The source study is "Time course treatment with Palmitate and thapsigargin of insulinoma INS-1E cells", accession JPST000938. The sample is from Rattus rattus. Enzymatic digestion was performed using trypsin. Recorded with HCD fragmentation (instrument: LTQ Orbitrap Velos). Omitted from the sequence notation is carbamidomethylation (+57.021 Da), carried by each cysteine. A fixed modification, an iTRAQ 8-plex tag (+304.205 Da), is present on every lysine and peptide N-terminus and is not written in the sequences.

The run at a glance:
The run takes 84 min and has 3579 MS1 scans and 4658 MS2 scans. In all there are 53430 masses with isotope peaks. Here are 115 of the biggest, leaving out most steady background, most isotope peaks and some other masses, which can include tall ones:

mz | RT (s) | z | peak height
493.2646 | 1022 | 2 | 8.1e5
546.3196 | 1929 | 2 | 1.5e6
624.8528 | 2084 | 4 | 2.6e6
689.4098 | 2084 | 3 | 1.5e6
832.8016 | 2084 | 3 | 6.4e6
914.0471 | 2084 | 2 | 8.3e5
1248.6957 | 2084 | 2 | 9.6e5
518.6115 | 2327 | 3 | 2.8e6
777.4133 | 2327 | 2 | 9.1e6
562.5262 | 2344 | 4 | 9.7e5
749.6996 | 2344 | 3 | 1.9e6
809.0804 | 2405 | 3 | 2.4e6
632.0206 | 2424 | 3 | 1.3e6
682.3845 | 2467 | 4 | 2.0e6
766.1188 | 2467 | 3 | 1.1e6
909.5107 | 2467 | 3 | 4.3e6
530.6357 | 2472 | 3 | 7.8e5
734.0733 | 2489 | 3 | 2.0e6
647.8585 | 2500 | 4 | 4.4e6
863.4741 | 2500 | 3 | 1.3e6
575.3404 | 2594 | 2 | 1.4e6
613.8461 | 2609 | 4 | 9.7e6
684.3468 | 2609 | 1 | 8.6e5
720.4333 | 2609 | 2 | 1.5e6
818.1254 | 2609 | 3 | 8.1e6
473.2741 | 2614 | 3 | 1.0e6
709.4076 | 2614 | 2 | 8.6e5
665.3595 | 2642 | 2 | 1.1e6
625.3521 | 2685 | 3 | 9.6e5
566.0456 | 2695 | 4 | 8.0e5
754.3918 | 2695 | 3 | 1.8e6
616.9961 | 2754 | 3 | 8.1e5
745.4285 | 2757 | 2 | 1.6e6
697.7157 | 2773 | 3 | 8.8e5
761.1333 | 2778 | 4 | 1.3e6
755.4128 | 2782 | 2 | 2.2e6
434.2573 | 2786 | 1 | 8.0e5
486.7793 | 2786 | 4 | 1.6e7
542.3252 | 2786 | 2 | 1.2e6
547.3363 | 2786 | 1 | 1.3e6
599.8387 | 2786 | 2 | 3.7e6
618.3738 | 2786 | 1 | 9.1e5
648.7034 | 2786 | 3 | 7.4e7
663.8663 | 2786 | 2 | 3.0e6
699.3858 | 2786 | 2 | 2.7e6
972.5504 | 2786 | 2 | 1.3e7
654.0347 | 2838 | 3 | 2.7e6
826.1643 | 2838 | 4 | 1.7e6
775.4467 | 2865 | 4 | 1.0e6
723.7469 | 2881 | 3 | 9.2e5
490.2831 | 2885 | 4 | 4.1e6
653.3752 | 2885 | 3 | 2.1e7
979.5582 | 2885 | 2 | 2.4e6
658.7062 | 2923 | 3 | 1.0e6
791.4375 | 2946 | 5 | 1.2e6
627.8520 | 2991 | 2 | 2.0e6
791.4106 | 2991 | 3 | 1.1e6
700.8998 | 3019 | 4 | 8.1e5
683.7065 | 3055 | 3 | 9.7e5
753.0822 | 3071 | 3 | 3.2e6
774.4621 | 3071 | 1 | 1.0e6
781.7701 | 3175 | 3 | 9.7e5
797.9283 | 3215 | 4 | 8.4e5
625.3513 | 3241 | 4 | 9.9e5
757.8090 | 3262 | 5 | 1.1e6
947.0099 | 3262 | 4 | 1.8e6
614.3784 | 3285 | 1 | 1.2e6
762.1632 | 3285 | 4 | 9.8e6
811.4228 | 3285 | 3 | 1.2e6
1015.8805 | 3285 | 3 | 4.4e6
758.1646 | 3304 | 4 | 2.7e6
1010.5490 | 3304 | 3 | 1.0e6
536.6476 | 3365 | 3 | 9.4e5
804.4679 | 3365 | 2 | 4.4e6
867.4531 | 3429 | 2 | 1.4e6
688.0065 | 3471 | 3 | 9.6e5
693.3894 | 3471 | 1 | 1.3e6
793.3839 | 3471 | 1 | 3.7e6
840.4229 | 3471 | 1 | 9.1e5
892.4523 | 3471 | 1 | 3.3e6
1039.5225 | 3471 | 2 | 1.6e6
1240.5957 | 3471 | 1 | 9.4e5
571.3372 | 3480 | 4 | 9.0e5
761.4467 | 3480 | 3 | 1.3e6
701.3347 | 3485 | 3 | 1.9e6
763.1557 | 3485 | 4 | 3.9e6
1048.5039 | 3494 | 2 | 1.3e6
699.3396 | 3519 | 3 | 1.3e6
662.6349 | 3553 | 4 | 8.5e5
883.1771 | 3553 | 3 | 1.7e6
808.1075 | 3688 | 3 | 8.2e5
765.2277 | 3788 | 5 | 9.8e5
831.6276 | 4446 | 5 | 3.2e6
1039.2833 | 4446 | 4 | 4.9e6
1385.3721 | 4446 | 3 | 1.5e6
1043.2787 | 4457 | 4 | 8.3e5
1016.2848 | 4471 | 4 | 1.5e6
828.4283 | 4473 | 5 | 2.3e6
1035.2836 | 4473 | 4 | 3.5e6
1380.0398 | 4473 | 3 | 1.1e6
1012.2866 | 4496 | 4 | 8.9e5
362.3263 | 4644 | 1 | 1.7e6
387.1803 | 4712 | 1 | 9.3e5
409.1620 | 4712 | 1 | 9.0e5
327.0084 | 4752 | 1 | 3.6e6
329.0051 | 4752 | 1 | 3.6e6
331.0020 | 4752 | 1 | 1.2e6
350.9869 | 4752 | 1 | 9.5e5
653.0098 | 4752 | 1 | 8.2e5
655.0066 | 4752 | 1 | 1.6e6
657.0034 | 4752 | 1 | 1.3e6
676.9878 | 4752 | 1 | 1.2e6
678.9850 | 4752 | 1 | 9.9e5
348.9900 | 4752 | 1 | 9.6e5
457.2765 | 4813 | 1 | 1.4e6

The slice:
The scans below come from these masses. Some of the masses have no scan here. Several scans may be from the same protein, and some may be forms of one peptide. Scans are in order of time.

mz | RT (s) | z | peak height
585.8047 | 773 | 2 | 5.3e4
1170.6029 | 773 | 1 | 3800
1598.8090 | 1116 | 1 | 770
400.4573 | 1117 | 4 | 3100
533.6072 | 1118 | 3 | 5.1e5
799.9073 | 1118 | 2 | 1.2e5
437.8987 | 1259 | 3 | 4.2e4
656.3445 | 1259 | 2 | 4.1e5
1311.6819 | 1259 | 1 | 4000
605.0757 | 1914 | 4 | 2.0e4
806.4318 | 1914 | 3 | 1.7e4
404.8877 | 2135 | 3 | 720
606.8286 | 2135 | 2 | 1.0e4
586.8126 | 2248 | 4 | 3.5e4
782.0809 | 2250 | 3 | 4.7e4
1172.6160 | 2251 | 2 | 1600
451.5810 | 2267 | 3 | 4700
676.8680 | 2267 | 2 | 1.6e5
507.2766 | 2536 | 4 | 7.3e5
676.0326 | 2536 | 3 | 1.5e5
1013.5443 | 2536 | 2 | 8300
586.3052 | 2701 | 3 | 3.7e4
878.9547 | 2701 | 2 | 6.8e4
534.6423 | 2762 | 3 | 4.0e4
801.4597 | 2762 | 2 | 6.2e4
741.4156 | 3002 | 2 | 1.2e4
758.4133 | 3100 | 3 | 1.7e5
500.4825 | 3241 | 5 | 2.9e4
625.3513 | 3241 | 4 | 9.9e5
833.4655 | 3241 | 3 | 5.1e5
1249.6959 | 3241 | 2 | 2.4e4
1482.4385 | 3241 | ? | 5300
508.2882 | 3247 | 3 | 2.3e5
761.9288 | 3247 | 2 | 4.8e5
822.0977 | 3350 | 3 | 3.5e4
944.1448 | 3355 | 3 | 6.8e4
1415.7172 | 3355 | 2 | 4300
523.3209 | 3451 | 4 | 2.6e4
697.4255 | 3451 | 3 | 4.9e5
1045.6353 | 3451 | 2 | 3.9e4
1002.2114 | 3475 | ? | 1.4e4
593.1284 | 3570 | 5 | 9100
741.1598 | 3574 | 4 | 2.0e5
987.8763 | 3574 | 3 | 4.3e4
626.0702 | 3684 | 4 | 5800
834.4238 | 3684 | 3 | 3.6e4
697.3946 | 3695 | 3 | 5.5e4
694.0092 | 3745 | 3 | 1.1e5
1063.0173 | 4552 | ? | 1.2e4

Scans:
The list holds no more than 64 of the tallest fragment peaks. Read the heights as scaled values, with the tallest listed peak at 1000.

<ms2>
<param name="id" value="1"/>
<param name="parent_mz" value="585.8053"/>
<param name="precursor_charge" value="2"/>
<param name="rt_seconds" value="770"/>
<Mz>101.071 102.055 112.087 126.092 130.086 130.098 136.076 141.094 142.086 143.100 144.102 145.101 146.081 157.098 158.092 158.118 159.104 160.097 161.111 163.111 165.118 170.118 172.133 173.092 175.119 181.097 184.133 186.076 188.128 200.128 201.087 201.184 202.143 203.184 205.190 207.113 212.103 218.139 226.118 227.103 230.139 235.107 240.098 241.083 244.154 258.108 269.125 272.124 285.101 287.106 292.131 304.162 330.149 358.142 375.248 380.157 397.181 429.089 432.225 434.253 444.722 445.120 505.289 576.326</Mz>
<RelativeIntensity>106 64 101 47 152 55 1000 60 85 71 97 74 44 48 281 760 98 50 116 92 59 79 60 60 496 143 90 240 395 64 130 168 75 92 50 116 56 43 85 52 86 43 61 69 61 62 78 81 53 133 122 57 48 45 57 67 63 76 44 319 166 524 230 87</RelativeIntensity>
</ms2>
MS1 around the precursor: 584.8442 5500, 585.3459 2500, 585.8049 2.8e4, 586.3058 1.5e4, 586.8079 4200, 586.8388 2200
Best hit: EAAYQER (near certain)
From: RNA-binding protein 25 (Rbm25, A0A8I6GMR5, Rattus norvegicus)
Peak assignments: 101.071: imm Q, 102.055: imm E, 112.087: imm R-17, 136.076: imm Y, 158.092: y1-17, 175.119: y1, 304.162: y2, 432.225: y3, 434.253: b1, 505.289: b2, 576.326: b3

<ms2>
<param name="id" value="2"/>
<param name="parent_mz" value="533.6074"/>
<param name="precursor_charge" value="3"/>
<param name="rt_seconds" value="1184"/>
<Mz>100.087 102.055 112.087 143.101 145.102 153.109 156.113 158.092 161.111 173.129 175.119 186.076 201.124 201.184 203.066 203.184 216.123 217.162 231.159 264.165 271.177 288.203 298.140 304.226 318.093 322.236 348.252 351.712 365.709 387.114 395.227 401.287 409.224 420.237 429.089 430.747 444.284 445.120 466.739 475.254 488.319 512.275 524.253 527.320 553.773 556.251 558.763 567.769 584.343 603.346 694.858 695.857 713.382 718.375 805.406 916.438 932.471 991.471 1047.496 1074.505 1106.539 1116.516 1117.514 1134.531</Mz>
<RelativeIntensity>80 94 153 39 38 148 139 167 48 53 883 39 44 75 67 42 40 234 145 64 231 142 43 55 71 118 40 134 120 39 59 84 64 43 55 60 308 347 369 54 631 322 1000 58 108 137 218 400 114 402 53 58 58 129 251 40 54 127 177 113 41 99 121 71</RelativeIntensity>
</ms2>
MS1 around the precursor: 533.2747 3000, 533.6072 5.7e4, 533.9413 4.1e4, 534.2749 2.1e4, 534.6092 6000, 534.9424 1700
Best hit: RM(ox)GESDDSILR (near certain)
From: Small ribosomal subunit protein eS21 (Rps21, P05765, Rattus norvegicus)
Peak assignments: 102.055: imm E, 112.087: imm R-17, 158.092: y1-17, 175.119: y1, 231.159: b1(2+), 271.177: y2-17, 288.203: y2, 318.093: internal SDD, 401.287: y3, 488.319: y4, 512.275: precursor-64(3+), 556.251: b7(2+), 603.346: y5, 718.375: y6, 805.406: y7, 916.438: y8-18, 932.471: b6-64, 991.471: y9, 1047.496: b7-64, 1074.505: y10-64, 1134.531: b8-64

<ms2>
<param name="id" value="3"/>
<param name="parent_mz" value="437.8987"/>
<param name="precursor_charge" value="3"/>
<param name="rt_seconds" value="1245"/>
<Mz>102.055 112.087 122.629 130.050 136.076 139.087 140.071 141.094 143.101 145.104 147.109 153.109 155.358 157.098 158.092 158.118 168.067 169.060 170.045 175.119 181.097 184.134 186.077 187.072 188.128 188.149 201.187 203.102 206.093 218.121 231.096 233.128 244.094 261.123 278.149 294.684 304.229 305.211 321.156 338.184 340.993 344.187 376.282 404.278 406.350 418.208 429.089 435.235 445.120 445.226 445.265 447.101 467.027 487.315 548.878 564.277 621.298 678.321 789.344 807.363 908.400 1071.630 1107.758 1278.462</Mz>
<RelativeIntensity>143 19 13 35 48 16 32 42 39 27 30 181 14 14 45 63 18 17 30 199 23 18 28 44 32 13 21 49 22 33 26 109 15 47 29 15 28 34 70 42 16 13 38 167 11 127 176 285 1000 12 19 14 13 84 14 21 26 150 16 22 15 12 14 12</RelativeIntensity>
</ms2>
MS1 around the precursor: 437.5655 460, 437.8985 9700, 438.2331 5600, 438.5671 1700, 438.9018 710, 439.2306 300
Best hit: VTEGGEPYR (near certain)
From: Glucosidase II alpha subunit (Ganab, D3ZAN3, Rattus norvegicus)
Peak assignments: 102.055: imm E, 112.087: imm R-17, 136.076: imm Y, 158.092: y1-17, 175.119: y1, 218.121: y3(2+), 244.094: internal EGG, 305.211: whole tag, 321.156: y2-17, 338.184: y2, 376.282: a1, 404.278: b1, 418.208: y3-17, 435.235: y3, 487.315: b2-18, 564.277: y4, 621.298: y5, 678.321: y6, 807.363: y7

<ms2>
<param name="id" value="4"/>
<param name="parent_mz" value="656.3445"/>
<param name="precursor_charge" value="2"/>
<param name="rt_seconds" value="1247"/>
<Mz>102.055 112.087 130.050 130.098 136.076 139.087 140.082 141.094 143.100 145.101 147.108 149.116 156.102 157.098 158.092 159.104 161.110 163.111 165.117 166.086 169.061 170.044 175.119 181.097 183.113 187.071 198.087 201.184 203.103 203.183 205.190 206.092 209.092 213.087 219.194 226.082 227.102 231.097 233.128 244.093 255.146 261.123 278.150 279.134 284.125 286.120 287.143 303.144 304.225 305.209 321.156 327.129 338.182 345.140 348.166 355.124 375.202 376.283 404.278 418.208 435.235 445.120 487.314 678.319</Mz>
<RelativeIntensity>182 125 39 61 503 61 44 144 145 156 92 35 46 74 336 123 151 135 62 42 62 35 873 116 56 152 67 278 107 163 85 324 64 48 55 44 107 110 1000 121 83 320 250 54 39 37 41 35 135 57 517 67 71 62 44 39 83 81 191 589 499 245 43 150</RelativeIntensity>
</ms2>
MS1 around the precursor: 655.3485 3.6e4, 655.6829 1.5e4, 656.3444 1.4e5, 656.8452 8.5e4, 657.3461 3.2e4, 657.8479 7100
The same neutral mass as scan 3, at another charge and at about the same time. Shared peaks include scan 3's b1, y1, y2, y3 and y6.
Best hit: VTEGGEPYR (near certain)
From: Glucosidase II alpha subunit (Ganab, D3ZAN3, Rattus norvegicus)
Peak assignments: 102.055: imm E, 112.087: imm R-17, 136.076: imm Y, 158.092: y1-17, 175.119: y1, 226.082: internal EGG-18, 244.093: internal EGG, 284.125: internal GEP, 305.209: whole tag, 321.156: y2-17, 338.182: y2, 345.140: internal TEGG, 376.283: a1, 404.278: b1, 418.208: y3-17, 435.235: y3, 487.314: b2-18, 678.319: y6

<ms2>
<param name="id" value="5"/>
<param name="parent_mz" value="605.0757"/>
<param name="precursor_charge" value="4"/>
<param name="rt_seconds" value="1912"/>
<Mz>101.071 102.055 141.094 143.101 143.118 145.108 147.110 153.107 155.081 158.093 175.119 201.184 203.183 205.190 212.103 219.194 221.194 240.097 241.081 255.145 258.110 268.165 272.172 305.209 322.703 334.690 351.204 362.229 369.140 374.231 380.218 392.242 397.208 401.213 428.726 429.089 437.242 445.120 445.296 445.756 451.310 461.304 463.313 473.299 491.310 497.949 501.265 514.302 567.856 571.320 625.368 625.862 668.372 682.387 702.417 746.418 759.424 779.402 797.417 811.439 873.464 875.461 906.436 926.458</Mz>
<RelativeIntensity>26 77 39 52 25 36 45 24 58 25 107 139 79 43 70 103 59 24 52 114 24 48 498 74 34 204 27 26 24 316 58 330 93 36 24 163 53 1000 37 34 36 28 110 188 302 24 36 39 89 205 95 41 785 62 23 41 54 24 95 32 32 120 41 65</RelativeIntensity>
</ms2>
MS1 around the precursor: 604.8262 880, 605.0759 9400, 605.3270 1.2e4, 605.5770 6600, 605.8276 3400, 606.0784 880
Best hit: SVPNKDNQEEPGLEPR (near certain)
From: CAAX prenyl protease (Zmpste24, A6IS04, Rattus norvegicus)
Peak assignments: 101.071: imm Q, 102.055: imm E, 155.081: internal PG, 158.093: y1-17, 175.119: y1, 212.103: internal PN, 240.097: internal QE-18, 255.145: y2-17, 258.110: internal QE, 268.165: internal PGL, 272.172: y2, 305.209: whole tag, 334.690: y6(2+), 392.242: b1, 397.208: internal EPGL, 401.213: y3, 463.313: a2, 473.299: b2-18, 491.310: b2, 514.302: y4, 567.856: b5(2+), 571.320: y5, 625.368: b6(2+), 625.862: b6(2+) 13C, 668.372: y6, 682.387: b7(2+), 702.417: b4, 746.418: b8(2+), 759.424: internal PNKD, 779.402: y7-18, 797.417: y7, 873.464: internal PNKDN, 875.461: b10(2+), 926.458: y8

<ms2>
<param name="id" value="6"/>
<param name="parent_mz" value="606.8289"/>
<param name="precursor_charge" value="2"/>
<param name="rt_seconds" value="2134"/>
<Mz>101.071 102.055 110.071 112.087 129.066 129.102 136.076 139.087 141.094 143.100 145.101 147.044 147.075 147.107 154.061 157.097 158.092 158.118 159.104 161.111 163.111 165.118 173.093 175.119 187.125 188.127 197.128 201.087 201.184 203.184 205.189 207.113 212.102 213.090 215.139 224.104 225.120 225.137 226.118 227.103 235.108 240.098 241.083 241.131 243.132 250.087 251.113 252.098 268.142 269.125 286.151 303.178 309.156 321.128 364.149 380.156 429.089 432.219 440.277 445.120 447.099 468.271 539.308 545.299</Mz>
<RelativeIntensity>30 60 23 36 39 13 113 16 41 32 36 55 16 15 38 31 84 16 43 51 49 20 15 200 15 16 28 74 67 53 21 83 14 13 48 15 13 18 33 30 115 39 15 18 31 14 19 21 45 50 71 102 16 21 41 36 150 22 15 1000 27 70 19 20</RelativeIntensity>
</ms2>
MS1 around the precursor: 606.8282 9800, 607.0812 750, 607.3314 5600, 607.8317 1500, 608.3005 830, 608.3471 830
Best hit: YAELEQR (near certain)
From: Xylulose kinase (Xylb, Q3MIF4, Rattus norvegicus)
Peak assignments: 101.071: imm Q, 102.055: imm E, 112.087: imm R-17, 136.076: imm Y, 158.092: y1-17, 175.119: y1, 286.151: y2-17, 303.178: y2, 432.219: y3, 440.277: a1, 468.271: b1, 539.308: b2, 545.299: y4

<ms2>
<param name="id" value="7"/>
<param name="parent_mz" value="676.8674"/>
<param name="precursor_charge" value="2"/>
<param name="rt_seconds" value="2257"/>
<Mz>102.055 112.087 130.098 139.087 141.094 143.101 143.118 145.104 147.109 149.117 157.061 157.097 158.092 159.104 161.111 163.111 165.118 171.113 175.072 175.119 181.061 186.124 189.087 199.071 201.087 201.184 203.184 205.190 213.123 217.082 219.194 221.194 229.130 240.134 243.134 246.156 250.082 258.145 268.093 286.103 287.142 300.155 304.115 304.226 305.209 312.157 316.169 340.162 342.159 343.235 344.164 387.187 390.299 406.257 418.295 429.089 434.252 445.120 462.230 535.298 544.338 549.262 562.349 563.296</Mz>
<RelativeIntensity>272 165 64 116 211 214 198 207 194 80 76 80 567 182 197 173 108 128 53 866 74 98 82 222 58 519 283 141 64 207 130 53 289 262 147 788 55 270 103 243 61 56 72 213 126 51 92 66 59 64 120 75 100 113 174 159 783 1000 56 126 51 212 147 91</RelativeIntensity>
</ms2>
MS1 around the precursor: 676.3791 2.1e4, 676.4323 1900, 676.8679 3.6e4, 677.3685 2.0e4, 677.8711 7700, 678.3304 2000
Best hit: ISGLESSEAR (near certain)
From: ADP-ribosylation factor GTPase-activating protein 2 (Arfgap2, Q3MID3, Rattus norvegicus)
Peak assignments: 102.055: imm E, 112.087: imm R-17, 158.092: y1-17, 175.119: y1, 229.130: y2-17, 240.134: internal SGL-18, 246.156: y2, 258.145: internal SGL, 286.103: internal ESS-18, 300.155: internal GLE, 304.115: internal ESS, 305.209: whole tag, 387.187: internal SGLE, 390.299: a1, 418.295: b1, 462.230: y4, 544.338: b3-18, 549.262: y5, 562.349: b3

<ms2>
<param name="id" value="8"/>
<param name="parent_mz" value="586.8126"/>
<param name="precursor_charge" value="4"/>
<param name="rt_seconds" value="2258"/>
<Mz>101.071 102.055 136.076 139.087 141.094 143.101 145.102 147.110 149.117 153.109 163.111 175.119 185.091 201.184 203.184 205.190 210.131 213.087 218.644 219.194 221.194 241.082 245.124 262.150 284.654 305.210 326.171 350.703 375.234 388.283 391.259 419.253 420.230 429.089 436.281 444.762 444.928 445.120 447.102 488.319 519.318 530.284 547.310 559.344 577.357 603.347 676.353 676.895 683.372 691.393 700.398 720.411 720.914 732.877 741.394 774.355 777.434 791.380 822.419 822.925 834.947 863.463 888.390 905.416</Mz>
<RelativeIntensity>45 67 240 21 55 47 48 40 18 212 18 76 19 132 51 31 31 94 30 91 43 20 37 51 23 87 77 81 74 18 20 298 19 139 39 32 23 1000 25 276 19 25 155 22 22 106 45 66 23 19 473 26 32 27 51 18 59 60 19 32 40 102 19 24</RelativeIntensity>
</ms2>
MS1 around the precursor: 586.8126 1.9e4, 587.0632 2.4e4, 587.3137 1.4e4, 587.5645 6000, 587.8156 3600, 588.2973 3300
Best hit: NQEDNSGKYPDIISR (near certain)
From: DNA ligase (Lig1, A0A8J8XFV7, Rattus norvegicus)
Peak assignments: 101.071: imm Q, 102.055: imm E, 136.076: imm Y, 175.119: y1, 185.091: internal PD-28, 213.087: internal PD, 245.124: y2-17, 262.150: y2, 305.210: whole tag, 326.171: internal PDI, 350.703: y6(2+), 375.234: y3, 391.259: a1, 419.253: b1, 488.319: y4, 519.318: a2, 530.284: b2-17, 547.310: b2, 559.344: internal SGK-18, 577.357: internal SGK, 603.347: y5, 676.353: b3, 676.895: y9(2+), 683.372: y6-17, 700.398: y6, 720.411: y10(2+), 720.914: y10(2+) 13C, 732.877: b8-17(2+), 741.394: b8(2+), 774.355: b4-17, 777.434: y11(2+), 791.380: b4, 822.925: b9(2+), 834.947: y12(2+), 863.463: y7

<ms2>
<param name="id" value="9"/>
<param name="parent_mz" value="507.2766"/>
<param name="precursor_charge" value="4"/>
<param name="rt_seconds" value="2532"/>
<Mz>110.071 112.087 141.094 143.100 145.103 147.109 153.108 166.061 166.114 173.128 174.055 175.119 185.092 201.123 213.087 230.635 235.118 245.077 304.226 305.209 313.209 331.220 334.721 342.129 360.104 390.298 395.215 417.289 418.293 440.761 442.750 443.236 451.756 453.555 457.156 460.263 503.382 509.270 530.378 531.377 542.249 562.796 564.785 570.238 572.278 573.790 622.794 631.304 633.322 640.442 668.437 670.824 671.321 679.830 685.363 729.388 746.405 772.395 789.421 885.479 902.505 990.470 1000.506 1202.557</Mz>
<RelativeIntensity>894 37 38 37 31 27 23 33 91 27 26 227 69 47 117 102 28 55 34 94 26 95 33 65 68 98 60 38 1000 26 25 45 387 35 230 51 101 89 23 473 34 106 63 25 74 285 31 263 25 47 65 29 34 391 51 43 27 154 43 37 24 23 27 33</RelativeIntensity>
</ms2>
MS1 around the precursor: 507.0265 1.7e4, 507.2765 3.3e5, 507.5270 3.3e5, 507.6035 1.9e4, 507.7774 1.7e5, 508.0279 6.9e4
Best hit: LIHPDEDISLEERR (near certain)
From: RCG33491, isoform CRA_a (Zfp207, A6HHB3, Rattus norvegicus)
Peak assignments: 110.071: imm H, 112.087: imm R-17, 166.114: y2(2+), 173.128: internal IS-28, 175.119: y1, 185.092: internal PD-28, 201.123: internal IS, 213.087: internal PD, 230.635: y3(2+), 235.118: internal HP, 245.077: internal DE, 305.209: whole tag, 313.209: y2-18, 331.220: y2, 334.721: b3(2+), 342.129: internal PDE, 360.104: internal DED, 390.298: a1, 395.215: y6(2+), 418.293: b1, 440.761: b5(2+), 442.750: y7-18(2+), 443.236: y3-17, 451.756: y7(2+), 453.555: y11(3+), 457.156: internal PDED, 460.263: y3, 503.382: a2, 509.270: y8(2+), 531.377: b2, 562.796: b7(2+), 564.785: y9-18(2+), 570.238: internal PDEDI, 572.278: y4-17, 573.790: y9(2+), 622.794: y10-17(2+), 631.304: y10(2+), 640.442: a3, 668.437: b3, 670.824: y11-18(2+), 671.321: y11-17(2+), 679.830: y11(2+), 685.363: y5-17, 772.395: y6-17, 789.421: y6, 885.479: y7-17, 902.505: y7, 1000.506: y8-17

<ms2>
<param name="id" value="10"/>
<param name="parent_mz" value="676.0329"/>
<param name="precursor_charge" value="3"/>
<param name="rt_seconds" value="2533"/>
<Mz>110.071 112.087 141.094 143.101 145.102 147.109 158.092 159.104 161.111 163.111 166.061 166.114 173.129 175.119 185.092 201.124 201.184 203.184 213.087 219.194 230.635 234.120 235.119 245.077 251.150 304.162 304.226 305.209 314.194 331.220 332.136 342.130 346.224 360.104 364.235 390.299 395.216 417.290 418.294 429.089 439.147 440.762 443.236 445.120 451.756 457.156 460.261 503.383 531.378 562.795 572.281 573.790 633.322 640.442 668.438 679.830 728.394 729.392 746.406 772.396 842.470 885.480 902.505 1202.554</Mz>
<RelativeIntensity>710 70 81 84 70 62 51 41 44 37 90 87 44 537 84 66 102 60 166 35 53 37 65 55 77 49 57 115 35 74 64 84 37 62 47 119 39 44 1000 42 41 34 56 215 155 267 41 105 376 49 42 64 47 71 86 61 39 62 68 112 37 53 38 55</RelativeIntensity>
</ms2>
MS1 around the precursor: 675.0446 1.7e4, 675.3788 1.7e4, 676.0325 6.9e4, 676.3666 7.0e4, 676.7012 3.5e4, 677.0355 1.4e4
Same neutral mass as scan 9, at another charge and at about the same time. Shared peaks include scan 9's y2(2+), y3, y3(2+), y6(2+), y7, y7(2+), y9(2+) and y11(2+).
Best hit: LIHPDEDISLEERR (near certain)
From: RCG33491, isoform CRA_a (Zfp207, A6HHB3, Rattus norvegicus)
Peak assignments: 110.071: imm H, 112.087: imm R-17, 158.092: y1-17, 166.114: y2(2+), 173.129: internal IS-28, 175.119: y1, 185.092: internal PD-28, 201.124: internal IS, 213.087: internal PD, 230.635: y3(2+), 235.119: internal HP, 245.077: internal DE, 251.150: internal IH, 305.209: whole tag, 314.194: y2-17, 331.220: y2, 342.130: internal PDE, 360.104: internal DED, 390.299: a1, 395.216: y6(2+), 418.294: b1, 440.762: b5(2+), 443.236: y3-17, 451.756: y7(2+), 457.156: internal PDED, 460.261: y3, 503.383: a2, 531.378: b2, 562.795: b7(2+), 572.281: y4-17, 573.790: y9(2+), 640.442: a3, 668.438: b3, 679.830: y11(2+), 772.396: y6-17, 885.480: y7-17, 902.505: y7

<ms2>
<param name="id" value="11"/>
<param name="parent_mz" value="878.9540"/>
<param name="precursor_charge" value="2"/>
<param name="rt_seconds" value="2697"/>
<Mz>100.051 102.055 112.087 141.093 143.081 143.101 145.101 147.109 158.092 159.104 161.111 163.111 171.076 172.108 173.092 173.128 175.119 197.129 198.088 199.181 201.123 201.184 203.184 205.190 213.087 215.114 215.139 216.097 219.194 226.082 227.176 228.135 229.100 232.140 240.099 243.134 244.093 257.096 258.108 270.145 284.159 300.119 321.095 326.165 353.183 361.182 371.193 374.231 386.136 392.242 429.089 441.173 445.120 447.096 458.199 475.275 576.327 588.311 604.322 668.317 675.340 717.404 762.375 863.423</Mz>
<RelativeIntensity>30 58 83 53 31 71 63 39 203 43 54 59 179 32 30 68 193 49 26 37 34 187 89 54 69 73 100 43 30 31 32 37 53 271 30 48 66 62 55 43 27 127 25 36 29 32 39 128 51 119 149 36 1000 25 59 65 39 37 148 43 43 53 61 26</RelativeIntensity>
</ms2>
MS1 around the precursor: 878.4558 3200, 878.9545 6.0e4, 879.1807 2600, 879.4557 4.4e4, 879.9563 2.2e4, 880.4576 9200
Best hit: SM(ox)ELLTSSLNEGR (near certain)
From: Elongation factor-like GTPase 1 (Efl1, A6JCK4, Rattus norvegicus)
Peak assignments: 102.055: imm E, 112.087: imm R-17, 158.092: y1-17, 175.119: y1, 215.114: y2-17, 232.140: y2, 361.182: y3, 392.242: b1, 458.199: y4-17, 475.275: b2-64, 588.311: y5, 604.322: b3-64, 668.317: b3, 675.340: y6, 717.404: b4-64, 762.375: y7, 863.423: y8

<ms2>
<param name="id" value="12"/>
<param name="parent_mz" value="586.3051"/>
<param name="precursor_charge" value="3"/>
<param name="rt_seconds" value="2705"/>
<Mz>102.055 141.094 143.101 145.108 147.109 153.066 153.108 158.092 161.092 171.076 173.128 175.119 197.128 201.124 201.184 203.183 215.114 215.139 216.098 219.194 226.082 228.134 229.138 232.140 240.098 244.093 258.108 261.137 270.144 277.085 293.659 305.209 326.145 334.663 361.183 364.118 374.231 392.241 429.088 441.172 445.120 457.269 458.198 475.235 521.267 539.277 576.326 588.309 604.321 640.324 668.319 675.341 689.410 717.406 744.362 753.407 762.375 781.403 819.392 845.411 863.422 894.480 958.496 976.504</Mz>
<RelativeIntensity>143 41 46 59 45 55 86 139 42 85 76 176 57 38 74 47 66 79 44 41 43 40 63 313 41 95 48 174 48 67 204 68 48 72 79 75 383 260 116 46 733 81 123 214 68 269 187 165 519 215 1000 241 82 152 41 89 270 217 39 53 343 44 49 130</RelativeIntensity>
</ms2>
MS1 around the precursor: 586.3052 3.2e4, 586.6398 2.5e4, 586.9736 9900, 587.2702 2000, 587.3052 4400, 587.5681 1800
Same neutral mass as scan 11, in a different charge state and at about the same time. The peaks in common include that scan's b3, y1, y2, y3, y5, y6, y7 and y8.
Best hit: SM(ox)ELLTSSLNEGR (near certain)
From: Elongation factor-like GTPase 1 (Efl1, A6JCK4, Rattus norvegicus)
Peak assignments: 102.055: imm E, 158.092: y1-17, 173.128: internal SL-28, 175.119: y1, 197.128: internal LT-18, 201.124: internal SL, 215.114: y2-17, 215.139: internal LT, 216.098: internal NE-28, 226.082: internal NE-18, 228.134: internal LN, 232.140: y2, 244.093: internal NE, 277.085: internal M(ox)E, 305.209: whole tag, 361.183: y3, 392.241: b1, 457.269: internal ELLT, 458.198: y4-17, 521.267: b2-18, 539.277: b2, 588.309: y5, 604.321: b3-64, 640.324: a3, 668.319: b3, 675.341: y6, 717.406: b4-64, 744.362: y7-18, 753.407: a4, 762.375: y7, 781.403: b4, 845.411: y8-18, 863.422: y8, 894.480: b5, 958.496: y9-18, 976.504: y9

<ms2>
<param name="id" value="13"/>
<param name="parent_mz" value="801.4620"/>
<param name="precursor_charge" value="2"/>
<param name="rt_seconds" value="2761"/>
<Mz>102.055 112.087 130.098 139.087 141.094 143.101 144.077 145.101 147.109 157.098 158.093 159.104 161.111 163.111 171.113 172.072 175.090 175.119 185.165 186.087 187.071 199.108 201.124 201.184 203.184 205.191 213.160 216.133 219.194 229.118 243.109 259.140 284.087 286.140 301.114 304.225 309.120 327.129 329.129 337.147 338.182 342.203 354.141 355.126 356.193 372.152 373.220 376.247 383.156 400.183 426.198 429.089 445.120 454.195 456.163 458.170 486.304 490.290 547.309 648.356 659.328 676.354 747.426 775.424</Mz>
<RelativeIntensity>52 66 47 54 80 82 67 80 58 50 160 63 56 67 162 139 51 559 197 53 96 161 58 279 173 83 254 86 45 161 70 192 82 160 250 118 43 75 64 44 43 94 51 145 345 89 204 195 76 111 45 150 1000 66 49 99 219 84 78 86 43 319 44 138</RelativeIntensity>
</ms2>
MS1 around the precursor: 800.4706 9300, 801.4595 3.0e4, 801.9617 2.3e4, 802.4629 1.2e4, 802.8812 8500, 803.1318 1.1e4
Best hit: ANGEVIVEIPTR (near certain)
From: Neuroendocrine convertase 1 (Pcsk1, P28840, Rattus norvegicus)
Peak assignments: 102.055: imm E, 112.087: imm R-17, 158.093: y1-17, 175.119: y1, 259.140: y2-17, 286.140: internal GEV, 301.114: internal NGE, 342.203: internal EVI, 356.193: y3-17, 373.220: y3, 376.247: b1, 400.183: internal NGEV, 486.304: y4, 490.290: b2, 547.309: b3, 648.356: a4, 659.328: b4-17, 676.354: b4, 747.426: a5, 775.424: b5

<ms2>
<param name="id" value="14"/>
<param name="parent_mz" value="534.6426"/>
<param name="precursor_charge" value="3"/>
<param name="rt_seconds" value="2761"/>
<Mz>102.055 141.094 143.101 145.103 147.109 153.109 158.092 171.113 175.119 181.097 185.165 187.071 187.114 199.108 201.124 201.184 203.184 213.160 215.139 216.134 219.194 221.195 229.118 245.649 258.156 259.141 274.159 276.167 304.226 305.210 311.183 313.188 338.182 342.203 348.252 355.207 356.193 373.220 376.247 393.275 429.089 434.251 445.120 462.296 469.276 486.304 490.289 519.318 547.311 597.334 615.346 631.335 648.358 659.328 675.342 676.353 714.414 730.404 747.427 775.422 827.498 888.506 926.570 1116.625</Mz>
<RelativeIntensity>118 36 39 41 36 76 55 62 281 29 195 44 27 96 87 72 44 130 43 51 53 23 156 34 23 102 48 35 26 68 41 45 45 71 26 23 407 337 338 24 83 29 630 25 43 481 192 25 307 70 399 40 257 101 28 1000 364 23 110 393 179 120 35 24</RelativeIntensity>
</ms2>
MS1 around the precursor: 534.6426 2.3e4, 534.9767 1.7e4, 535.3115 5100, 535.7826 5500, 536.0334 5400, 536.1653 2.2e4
Same neutral mass as scan 13, at another charge and at about the same time. Shared peaks include that scan's b1, b2, b3, b4, b5, y1, y3 and y4.
Best hit: ANGEVIVEIPTR (near certain)
From: Neuroendocrine convertase 1 (Pcsk1, P28840, Rattus norvegicus)
Peak assignments: 102.055: imm E, 158.092: y1-17, 171.113: internal PT-28, 175.119: y1, 181.097: internal PT-18, 185.165: internal VI-28, 187.071: internal GE, 187.114: y3(2+), 199.108: internal PT, 201.124: internal EV-28, 213.160: internal VI, 229.118: internal EV, 258.156: y2-18, 259.141: y2-17, 276.167: y2, 305.210: whole tag, 342.203: internal EVI, 348.252: a1, 355.207: y3-18, 356.193: y3-17, 373.220: y3, 376.247: b1, 462.296: a2, 469.276: y4-17, 486.304: y4, 490.289: b2, 519.318: a3, 547.311: b3, 597.334: y5-18, 615.346: y5, 648.358: a4, 659.328: b4-17, 676.353: b4, 714.414: y6, 747.427: a5, 775.422: b5, 827.498: y7, 888.506: b6, 926.570: y8, 1116.625: b8

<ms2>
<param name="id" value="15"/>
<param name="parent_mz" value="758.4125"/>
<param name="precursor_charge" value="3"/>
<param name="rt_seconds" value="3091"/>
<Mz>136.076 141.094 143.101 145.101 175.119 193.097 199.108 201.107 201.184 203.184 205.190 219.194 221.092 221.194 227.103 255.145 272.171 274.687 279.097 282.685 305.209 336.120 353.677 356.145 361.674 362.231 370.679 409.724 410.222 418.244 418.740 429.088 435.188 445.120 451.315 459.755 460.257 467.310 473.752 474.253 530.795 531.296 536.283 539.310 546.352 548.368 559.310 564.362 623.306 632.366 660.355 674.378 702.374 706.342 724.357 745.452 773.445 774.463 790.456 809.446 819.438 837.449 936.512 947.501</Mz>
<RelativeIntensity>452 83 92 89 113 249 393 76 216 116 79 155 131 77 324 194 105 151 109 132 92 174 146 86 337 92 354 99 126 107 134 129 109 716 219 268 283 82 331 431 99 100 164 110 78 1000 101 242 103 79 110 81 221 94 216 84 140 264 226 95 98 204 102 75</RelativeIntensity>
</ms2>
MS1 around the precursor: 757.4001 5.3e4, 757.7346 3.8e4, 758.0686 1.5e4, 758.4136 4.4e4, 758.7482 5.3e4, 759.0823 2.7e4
Best hit: GM(ox)NTLVGYDLVP(ox)EPK (toss-up) / GM(ox)NTLVGYDLVPEP(ox)K (long shot)
Same sequence; the site is what is uncertain.
From: Cytochrome c oxidase subunit 5A, mitochondrial (Cox5a, P11240, Rattus norvegicus), if the peptide is right
Peak assignments, taking the likeliest candidate: 136.076: imm Y, 274.687: y2(2+), 305.209: whole tag, 336.120: internal GYD, 362.231: b1, 435.188: internal VGYD, 451.315: y1, 548.368: y2, 559.310: b3-64, 623.306: b3, 660.355: y9-18(2+), 706.342: b4-18, 724.357: b4, 773.445: b5-64, 790.456: y4, 809.446: a5, 819.438: b5-18, 837.449: b5, 936.512: b6, 947.501: y14-18(2+)

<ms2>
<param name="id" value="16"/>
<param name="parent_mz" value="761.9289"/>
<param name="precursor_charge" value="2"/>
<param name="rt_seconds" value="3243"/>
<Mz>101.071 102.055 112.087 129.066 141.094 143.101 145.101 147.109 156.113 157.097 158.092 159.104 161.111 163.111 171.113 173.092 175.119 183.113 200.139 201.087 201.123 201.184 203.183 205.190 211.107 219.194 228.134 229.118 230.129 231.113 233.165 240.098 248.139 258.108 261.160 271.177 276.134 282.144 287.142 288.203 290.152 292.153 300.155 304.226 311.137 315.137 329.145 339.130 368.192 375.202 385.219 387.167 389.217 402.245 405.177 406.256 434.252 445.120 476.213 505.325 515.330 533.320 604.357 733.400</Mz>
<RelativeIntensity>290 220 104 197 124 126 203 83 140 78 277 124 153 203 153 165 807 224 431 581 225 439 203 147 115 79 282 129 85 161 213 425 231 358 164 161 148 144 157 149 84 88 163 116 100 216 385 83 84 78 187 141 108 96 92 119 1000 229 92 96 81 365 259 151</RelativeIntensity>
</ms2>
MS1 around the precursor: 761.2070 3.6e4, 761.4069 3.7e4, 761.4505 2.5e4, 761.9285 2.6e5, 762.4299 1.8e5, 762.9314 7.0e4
Best hit: EVAEQFLNIR (near certain)
From: Cytochrome b-c1 complex subunit 2, mitochondrial (Uqcrc2, P32551, Rattus norvegicus)
Peak assignments: 101.071: imm Q, 102.055: imm E, 112.087: imm R-17, 158.092: y1-17, 175.119: y1, 271.177: y2-17, 282.144: internal VAE-18, 288.203: y2, 300.155: internal VAE, 311.137: internal AEQ-18, 329.145: internal AEQ, 375.202: internal FLN, 385.219: y3-17, 387.167: internal EQF-18, 389.217: internal QFL, 402.245: y3, 405.177: internal EQF, 406.256: a1, 434.252: b1, 476.213: internal AEQF, 505.325: a2, 515.330: y4, 533.320: b2, 604.357: b3, 733.400: b4

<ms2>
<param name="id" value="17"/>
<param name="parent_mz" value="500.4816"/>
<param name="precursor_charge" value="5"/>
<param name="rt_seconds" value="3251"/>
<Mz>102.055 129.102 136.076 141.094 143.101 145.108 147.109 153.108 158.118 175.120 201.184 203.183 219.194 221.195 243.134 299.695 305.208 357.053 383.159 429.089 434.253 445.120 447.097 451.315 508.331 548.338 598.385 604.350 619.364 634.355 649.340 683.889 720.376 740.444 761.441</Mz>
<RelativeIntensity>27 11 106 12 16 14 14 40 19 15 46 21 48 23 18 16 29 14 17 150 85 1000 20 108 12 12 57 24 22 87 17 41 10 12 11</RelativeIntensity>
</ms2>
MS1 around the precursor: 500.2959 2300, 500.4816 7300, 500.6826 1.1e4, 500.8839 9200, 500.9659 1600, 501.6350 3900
Best hit: ESQAKDVIEEYFK (near certain)
From: Small ribosomal subunit protein eS12 (Rps12, P63324, Rattus norvegicus)
Peak assignments: 102.055: imm E, 136.076: imm Y, 299.695: y2(2+), 305.208: whole tag, 434.253: b1, 451.315: y1, 598.385: y2, 619.364: internal AKD, 634.355: b6(2+), 649.340: b3, 683.889: b7(2+), 720.376: b4, 761.441: y3

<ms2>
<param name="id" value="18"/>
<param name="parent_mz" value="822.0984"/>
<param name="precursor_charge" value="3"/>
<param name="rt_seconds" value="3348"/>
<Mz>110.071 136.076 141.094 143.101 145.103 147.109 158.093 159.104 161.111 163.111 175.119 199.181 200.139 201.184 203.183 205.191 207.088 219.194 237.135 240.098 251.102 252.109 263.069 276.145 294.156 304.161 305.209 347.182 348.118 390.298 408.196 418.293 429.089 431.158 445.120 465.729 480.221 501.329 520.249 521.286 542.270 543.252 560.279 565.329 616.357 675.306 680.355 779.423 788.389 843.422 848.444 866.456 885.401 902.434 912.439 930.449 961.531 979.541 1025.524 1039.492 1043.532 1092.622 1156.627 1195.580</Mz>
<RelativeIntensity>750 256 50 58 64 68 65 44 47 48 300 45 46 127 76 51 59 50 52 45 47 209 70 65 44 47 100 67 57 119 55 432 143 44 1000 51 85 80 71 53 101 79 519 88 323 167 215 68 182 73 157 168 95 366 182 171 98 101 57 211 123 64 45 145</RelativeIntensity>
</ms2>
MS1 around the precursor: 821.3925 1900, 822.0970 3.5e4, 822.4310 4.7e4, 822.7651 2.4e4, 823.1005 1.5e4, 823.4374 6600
Best hit: IM(ox)DYSLLLGVHNIDQQER (near certain)
From: Phosphatidylinositol 4-phosphate 5-kinase type-1 gamma (Pip5k1c, Q5I6B8, Rattus norvegicus)
Peak assignments: 110.071: imm H, 136.076: imm Y, 158.093: y1-17, 175.119: y1, 237.135: internal VH, 251.102: internal YS, 252.109: internal HN, 263.069: internal M(ox)D, 294.156: internal GVH, 304.161: y2, 305.209: whole tag, 390.298: a1, 408.196: internal GVHN, 418.293: b1, 480.221: internal HNID, 501.329: b2-64, 520.249: y8(2+), 542.270: y4-18, 543.252: y4-17, 560.279: y4, 565.329: b2, 616.357: b3-64, 675.306: y5, 680.355: b3, 779.423: b4-64, 788.389: y6, 843.422: b4, 866.456: b5-64, 885.401: y7-17, 902.434: y7, 912.439: b5-18, 930.449: b5, 979.541: b6-64, 1025.524: b6-18, 1039.492: y8, 1043.532: b6, 1092.622: b7-64, 1156.627: b7, 1195.580: y10

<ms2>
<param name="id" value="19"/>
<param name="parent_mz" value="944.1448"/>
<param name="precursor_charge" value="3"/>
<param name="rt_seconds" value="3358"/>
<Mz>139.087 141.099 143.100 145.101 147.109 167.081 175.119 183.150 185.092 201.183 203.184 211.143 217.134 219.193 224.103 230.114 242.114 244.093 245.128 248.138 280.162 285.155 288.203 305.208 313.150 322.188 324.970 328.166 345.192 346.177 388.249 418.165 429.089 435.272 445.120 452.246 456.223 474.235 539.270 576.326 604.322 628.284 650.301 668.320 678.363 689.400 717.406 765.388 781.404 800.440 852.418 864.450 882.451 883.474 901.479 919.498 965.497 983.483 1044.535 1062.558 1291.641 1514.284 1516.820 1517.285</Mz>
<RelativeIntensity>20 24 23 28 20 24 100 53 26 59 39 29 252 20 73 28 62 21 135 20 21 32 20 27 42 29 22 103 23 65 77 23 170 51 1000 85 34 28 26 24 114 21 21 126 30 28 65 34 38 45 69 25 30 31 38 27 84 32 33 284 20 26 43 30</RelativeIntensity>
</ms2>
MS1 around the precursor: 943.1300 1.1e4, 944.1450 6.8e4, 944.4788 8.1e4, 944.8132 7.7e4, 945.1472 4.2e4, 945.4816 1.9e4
Best hit: M(ox)SEITTPSGAPFTQPLSSNEIFR (near certain)
From: DNA-directed RNA polymerase III subunit RPC3 (Polr3c, Q5XIL3, Rattus norvegicus)
Peak assignments: 175.119: y1, 224.103: internal PSG-18, 242.114: internal PSG, 305.208: whole tag, 313.150: internal PSGA, 322.188: y2, 328.166: internal PFT-18, 346.177: internal PFT, 435.272: y3, 452.246: b1, 474.235: internal PFTQ, 539.270: b2, 604.322: b3-64, 628.284: internal PLSSNE, 650.301: b3-18, 668.320: b3, 678.363: y5, 717.406: b4-64, 765.388: y6, 781.404: b4, 852.418: y7, 864.450: b5-18, 882.451: b5, 919.498: b6-64, 965.497: y8, 983.483: b6, 1044.535: y9-18, 1062.558: y9, 1291.641: y11

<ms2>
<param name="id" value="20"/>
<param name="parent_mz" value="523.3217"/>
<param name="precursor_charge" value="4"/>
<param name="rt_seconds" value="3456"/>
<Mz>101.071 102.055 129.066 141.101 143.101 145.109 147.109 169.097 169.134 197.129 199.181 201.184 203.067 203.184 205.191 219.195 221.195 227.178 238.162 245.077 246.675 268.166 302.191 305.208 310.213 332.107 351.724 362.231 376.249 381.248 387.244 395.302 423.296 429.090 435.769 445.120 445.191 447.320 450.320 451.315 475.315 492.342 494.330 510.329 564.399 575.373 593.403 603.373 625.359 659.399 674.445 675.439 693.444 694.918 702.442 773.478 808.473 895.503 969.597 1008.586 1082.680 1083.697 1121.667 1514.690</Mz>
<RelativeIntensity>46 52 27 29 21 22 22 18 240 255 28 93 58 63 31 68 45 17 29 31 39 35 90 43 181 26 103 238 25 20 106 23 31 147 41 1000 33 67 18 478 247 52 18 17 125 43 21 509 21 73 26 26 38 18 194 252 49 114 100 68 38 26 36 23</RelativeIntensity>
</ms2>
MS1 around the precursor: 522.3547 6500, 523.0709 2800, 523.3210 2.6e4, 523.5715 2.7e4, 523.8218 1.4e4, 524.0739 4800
Best hit: GLQVAPVLLSDELK (near certain)
From: Diphosphomevalonate decarboxylase (Mvd, Q62967, Rattus norvegicus)
Peak assignments: 101.071: imm Q, 102.055: imm E, 141.101: internal AP-28, 169.097: internal AP, 169.134: internal PV-28, 197.129: internal PV, 199.181: internal LL-28, 203.067: internal SD, 227.178: internal LL, 245.077: internal DE, 268.166: internal VAP, 305.208: whole tag, 310.213: internal PVL, 332.107: internal SDE, 362.231: b1, 381.248: internal APVL, 423.296: internal PVLL, 445.191: internal LSDE, 447.320: a2, 451.315: y1, 475.315: b2, 510.329: internal PVLLS, 564.399: y2, 575.373: a3, 603.373: b3, 625.359: internal PVLLSD, 659.399: y9(2+), 674.445: a4, 675.439: y3-18, 693.444: y3, 694.918: y10(2+), 702.442: b4, 773.478: b5, 808.473: y4, 895.503: y5, 969.597: b7, 1008.586: y6, 1082.680: b8, 1083.697: b8 13C, 1121.667: y7

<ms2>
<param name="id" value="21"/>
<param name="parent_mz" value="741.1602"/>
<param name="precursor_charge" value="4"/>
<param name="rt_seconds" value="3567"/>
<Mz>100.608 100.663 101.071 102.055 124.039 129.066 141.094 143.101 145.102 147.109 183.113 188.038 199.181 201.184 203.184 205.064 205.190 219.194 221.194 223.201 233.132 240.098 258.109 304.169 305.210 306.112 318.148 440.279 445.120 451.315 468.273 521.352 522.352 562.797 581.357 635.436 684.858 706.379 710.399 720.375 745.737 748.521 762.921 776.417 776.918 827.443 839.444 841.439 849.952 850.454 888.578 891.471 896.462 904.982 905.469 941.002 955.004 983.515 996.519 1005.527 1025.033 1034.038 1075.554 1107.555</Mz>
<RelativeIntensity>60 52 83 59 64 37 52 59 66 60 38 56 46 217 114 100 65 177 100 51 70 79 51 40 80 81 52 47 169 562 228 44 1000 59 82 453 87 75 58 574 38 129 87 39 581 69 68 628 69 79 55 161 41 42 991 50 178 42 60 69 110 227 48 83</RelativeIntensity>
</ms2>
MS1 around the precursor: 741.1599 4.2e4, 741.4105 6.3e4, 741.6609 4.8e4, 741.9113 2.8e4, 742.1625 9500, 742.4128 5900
Best hit: YLEEERPFAIEQVTGM(ox)LLAK (near certain)
From: Heat shock 70 kDa protein 4L (Hspa4l, F7F2F3, Rattus norvegicus)
Peak assignments: 101.071: imm Q, 102.055: imm E, 205.064: internal GM(ox), 240.098: internal EQ-18, 258.109: internal EQ, 305.210: whole tag, 306.112: internal TGM(ox), 318.148: internal GM(ox)L, 440.279: a1, 451.315: y1, 468.273: b1, 522.352: y2, 562.797: b6(2+), 581.357: b2, 635.436: y3, 684.858: b8(2+), 710.399: b3, 720.375: b9(2+), 748.521: y4, 776.918: b10(2+), 839.444: b4, 841.439: b11(2+), 888.578: y6-64, 896.462: b12-18(2+), 905.469: b12(2+), 955.004: b13(2+), 996.519: b14-18(2+), 1005.527: b14(2+), 1025.033: b15-18(2+), 1034.038: b15(2+), 1107.555: b16(2+)

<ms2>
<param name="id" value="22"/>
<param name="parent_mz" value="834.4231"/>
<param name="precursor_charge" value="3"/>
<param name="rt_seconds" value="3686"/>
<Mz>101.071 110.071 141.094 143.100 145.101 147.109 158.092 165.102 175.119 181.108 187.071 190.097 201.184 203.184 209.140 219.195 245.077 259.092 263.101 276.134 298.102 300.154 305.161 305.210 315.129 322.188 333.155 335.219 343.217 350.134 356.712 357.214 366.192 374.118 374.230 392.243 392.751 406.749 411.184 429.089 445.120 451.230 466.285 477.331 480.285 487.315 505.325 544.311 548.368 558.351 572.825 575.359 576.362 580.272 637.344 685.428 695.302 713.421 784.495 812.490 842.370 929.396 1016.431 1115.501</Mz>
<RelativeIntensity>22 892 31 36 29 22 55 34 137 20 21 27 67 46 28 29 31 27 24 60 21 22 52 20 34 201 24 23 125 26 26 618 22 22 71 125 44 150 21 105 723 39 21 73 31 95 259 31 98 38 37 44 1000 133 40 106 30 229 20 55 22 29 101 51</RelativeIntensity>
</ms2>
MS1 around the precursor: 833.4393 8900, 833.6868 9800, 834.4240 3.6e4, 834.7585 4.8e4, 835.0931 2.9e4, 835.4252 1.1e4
Best hit: SLAHVFQGELVSSFDEEFR (near certain)
From: Family with sequence similarity 83, member H (Fam83h, A0A0G2K8J4, Rattus norvegicus)
Peak assignments: 101.071: imm Q, 110.071: imm H, 158.092: y1-17, 175.119: y1, 187.071: internal GE, 245.077: internal DE, 259.092: internal EE, 263.101: internal FD, 276.134: internal FQ, 300.154: internal GEL, 305.161: y2-17, 305.210: whole tag, 315.129: internal QGE, 322.188: y2, 333.155: internal FQG, 350.134: internal SFD, 357.214: b4(2+), 374.118: internal DEE, 392.243: b1, 406.749: b5(2+), 451.230: y3, 477.331: a2, 480.285: b6(2+), 487.315: b2-18, 505.325: b2, 544.311: b7(2+), 548.368: a3, 558.351: b3-18, 572.825: b8(2+), 576.362: b3, 580.272: y4, 637.344: b9(2+), 685.428: a4, 695.302: y5, 713.421: b4, 784.495: a5, 812.490: b5, 842.370: y6, 929.396: y7, 1016.431: y8, 1115.501: y9

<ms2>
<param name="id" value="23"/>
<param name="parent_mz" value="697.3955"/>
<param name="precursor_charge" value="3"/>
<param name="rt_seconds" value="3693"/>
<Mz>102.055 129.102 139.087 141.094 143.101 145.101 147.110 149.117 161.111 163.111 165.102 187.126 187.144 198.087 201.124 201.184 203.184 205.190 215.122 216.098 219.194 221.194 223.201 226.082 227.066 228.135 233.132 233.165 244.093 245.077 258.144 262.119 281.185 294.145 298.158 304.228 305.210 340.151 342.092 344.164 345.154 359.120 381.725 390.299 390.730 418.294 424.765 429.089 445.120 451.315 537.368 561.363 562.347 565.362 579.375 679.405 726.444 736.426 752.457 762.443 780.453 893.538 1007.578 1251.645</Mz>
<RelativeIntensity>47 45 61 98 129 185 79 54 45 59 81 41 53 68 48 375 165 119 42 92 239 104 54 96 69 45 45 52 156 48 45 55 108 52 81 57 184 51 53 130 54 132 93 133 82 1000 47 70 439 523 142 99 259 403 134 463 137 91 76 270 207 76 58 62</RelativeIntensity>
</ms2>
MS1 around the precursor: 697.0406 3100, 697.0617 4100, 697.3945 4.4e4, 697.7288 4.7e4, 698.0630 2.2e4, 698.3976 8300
Best hit: LFNTLNEDLFQK (near certain)
From: Heat shock 70 kDa protein 13 (Hspa13, O35162, Rattus norvegicus)
Peak assignments: 102.055: imm E, 198.087: internal NT-18, 216.098: internal NT, 226.082: internal NE-18, 227.066: internal ED-18, 228.135: internal LN, 244.093: internal NE, 245.077: internal ED, 262.119: internal FN, 305.210: whole tag, 359.120: internal NED, 390.299: a1, 418.294: b1, 451.315: y1, 537.368: a2, 561.363: y2-18, 562.347: y2-17, 565.362: b2, 579.375: y2, 679.405: b3, 726.444: y3, 752.457: a4, 762.443: b4-18, 780.453: b4, 893.538: b5, 1007.578: b6, 1251.645: b8

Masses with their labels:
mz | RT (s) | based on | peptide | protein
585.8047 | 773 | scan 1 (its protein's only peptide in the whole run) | EAAYQER | Rbm25 (rests on one peptide)
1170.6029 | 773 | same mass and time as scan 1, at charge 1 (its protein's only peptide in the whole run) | EAAYQER | Rbm25 (rests on one peptide)
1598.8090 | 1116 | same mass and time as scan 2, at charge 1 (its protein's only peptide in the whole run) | RM(ox)GESDDSILR | Rps21 (rests on one peptide)
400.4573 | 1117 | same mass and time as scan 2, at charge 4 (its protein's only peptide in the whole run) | RM(ox)GESDDSILR | Rps21 (rests on one peptide)
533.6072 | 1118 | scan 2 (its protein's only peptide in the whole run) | RM(ox)GESDDSILR | Rps21 (rests on one peptide)
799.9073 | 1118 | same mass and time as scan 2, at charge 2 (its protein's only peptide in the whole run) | RM(ox)GESDDSILR | Rps21 (rests on one peptide)
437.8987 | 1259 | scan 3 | VTEGGEPYR | Ganab
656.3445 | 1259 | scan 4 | VTEGGEPYR | Ganab
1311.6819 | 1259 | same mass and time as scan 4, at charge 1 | VTEGGEPYR | Ganab
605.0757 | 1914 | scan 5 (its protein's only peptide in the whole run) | SVPNKDNQEEPGLEPR | Zmpste24 (rests on one peptide)
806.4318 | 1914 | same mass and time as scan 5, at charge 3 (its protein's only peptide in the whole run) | SVPNKDNQEEPGLEPR | Zmpste24 (rests on one peptide)
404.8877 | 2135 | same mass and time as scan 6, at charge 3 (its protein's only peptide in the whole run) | YAELEQR | Xylb (rests on one peptide)
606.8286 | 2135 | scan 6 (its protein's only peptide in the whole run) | YAELEQR | Xylb (rests on one peptide)
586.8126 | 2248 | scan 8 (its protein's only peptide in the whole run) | NQEDNSGKYPDIISR | Lig1 (rests on one peptide)
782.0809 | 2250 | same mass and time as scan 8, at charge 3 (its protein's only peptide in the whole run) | NQEDNSGKYPDIISR | Lig1 (rests on one peptide)
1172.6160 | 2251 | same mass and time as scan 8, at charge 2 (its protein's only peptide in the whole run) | NQEDNSGKYPDIISR | Lig1 (rests on one peptide)
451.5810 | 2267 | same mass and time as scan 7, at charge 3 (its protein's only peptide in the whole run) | ISGLESSEAR | Arfgap2 (rests on one peptide)
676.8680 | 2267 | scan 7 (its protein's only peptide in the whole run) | ISGLESSEAR | Arfgap2 (rests on one peptide)
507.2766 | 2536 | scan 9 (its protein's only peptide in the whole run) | LIHPDEDISLEERR | Zfp207 (rests on one peptide)
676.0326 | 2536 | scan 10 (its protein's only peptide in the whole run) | LIHPDEDISLEERR | Zfp207 (rests on one peptide)
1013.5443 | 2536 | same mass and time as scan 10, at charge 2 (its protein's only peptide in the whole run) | LIHPDEDISLEERR | Zfp207 (rests on one peptide)
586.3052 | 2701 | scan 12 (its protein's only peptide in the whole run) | SM(ox)ELLTSSLNEGR | Efl1 (rests on one peptide)
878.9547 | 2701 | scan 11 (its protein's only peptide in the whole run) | SM(ox)ELLTSSLNEGR | Efl1 (rests on one peptide)
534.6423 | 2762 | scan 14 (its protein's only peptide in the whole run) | ANGEVIVEIPTR | Pcsk1 (rests on one peptide)
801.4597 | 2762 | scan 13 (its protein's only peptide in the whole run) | ANGEVIVEIPTR | Pcsk1 (rests on one peptide)
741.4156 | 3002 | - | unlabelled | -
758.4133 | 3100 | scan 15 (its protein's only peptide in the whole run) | GM(ox)NTLVGYDLVP(ox)EPK (only a guess) | Cox5a, if the peptide is right (rests on one peptide)
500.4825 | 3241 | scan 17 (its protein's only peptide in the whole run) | ESQAKDVIEEYFK | Rps12 (rests on one peptide)
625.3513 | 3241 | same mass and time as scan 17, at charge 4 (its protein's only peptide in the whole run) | ESQAKDVIEEYFK | Rps12 (rests on one peptide)
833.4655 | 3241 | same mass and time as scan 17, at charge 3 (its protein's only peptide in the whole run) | ESQAKDVIEEYFK | Rps12 (rests on one peptide)
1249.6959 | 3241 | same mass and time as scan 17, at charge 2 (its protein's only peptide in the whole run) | ESQAKDVIEEYFK | Rps12 (rests on one peptide)
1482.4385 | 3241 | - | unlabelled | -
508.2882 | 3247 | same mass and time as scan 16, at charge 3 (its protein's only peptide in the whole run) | EVAEQFLNIR | Uqcrc2 (rests on one peptide)
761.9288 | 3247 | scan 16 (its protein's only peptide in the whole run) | EVAEQFLNIR | Uqcrc2 (rests on one peptide)
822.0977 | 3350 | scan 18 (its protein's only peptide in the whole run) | IM(ox)DYSLLLGVHNIDQQER | Pip5k1c (rests on one peptide)
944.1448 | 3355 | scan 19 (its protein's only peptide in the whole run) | M(ox)SEITTPSGAPFTQPLSSNEIFR | Polr3c (rests on one peptide)
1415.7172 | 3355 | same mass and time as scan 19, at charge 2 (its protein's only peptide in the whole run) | M(ox)SEITTPSGAPFTQPLSSNEIFR | Polr3c (rests on one peptide)
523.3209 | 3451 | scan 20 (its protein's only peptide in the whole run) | GLQVAPVLLSDELK | Mvd (rests on one peptide)
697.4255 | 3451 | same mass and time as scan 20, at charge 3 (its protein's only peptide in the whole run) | GLQVAPVLLSDELK | Mvd (rests on one peptide)
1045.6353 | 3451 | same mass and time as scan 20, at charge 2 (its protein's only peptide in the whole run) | GLQVAPVLLSDELK | Mvd (rests on one peptide)
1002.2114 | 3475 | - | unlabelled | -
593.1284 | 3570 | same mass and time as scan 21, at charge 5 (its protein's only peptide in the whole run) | YLEEERPFAIEQVTGM(ox)LLAK | Hspa4l (rests on one peptide)
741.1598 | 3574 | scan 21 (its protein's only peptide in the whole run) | YLEEERPFAIEQVTGM(ox)LLAK | Hspa4l (rests on one peptide)
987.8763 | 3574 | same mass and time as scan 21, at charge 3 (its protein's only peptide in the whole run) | YLEEERPFAIEQVTGM(ox)LLAK | Hspa4l (rests on one peptide)
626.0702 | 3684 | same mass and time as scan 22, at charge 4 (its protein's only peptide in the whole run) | SLAHVFQGELVSSFDEEFR | Fam83h (rests on one peptide)
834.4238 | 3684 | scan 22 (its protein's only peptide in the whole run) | SLAHVFQGELVSSFDEEFR | Fam83h (rests on one peptide)
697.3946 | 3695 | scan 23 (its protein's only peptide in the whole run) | LFNTLNEDLFQK | Hspa13 (rests on one peptide)
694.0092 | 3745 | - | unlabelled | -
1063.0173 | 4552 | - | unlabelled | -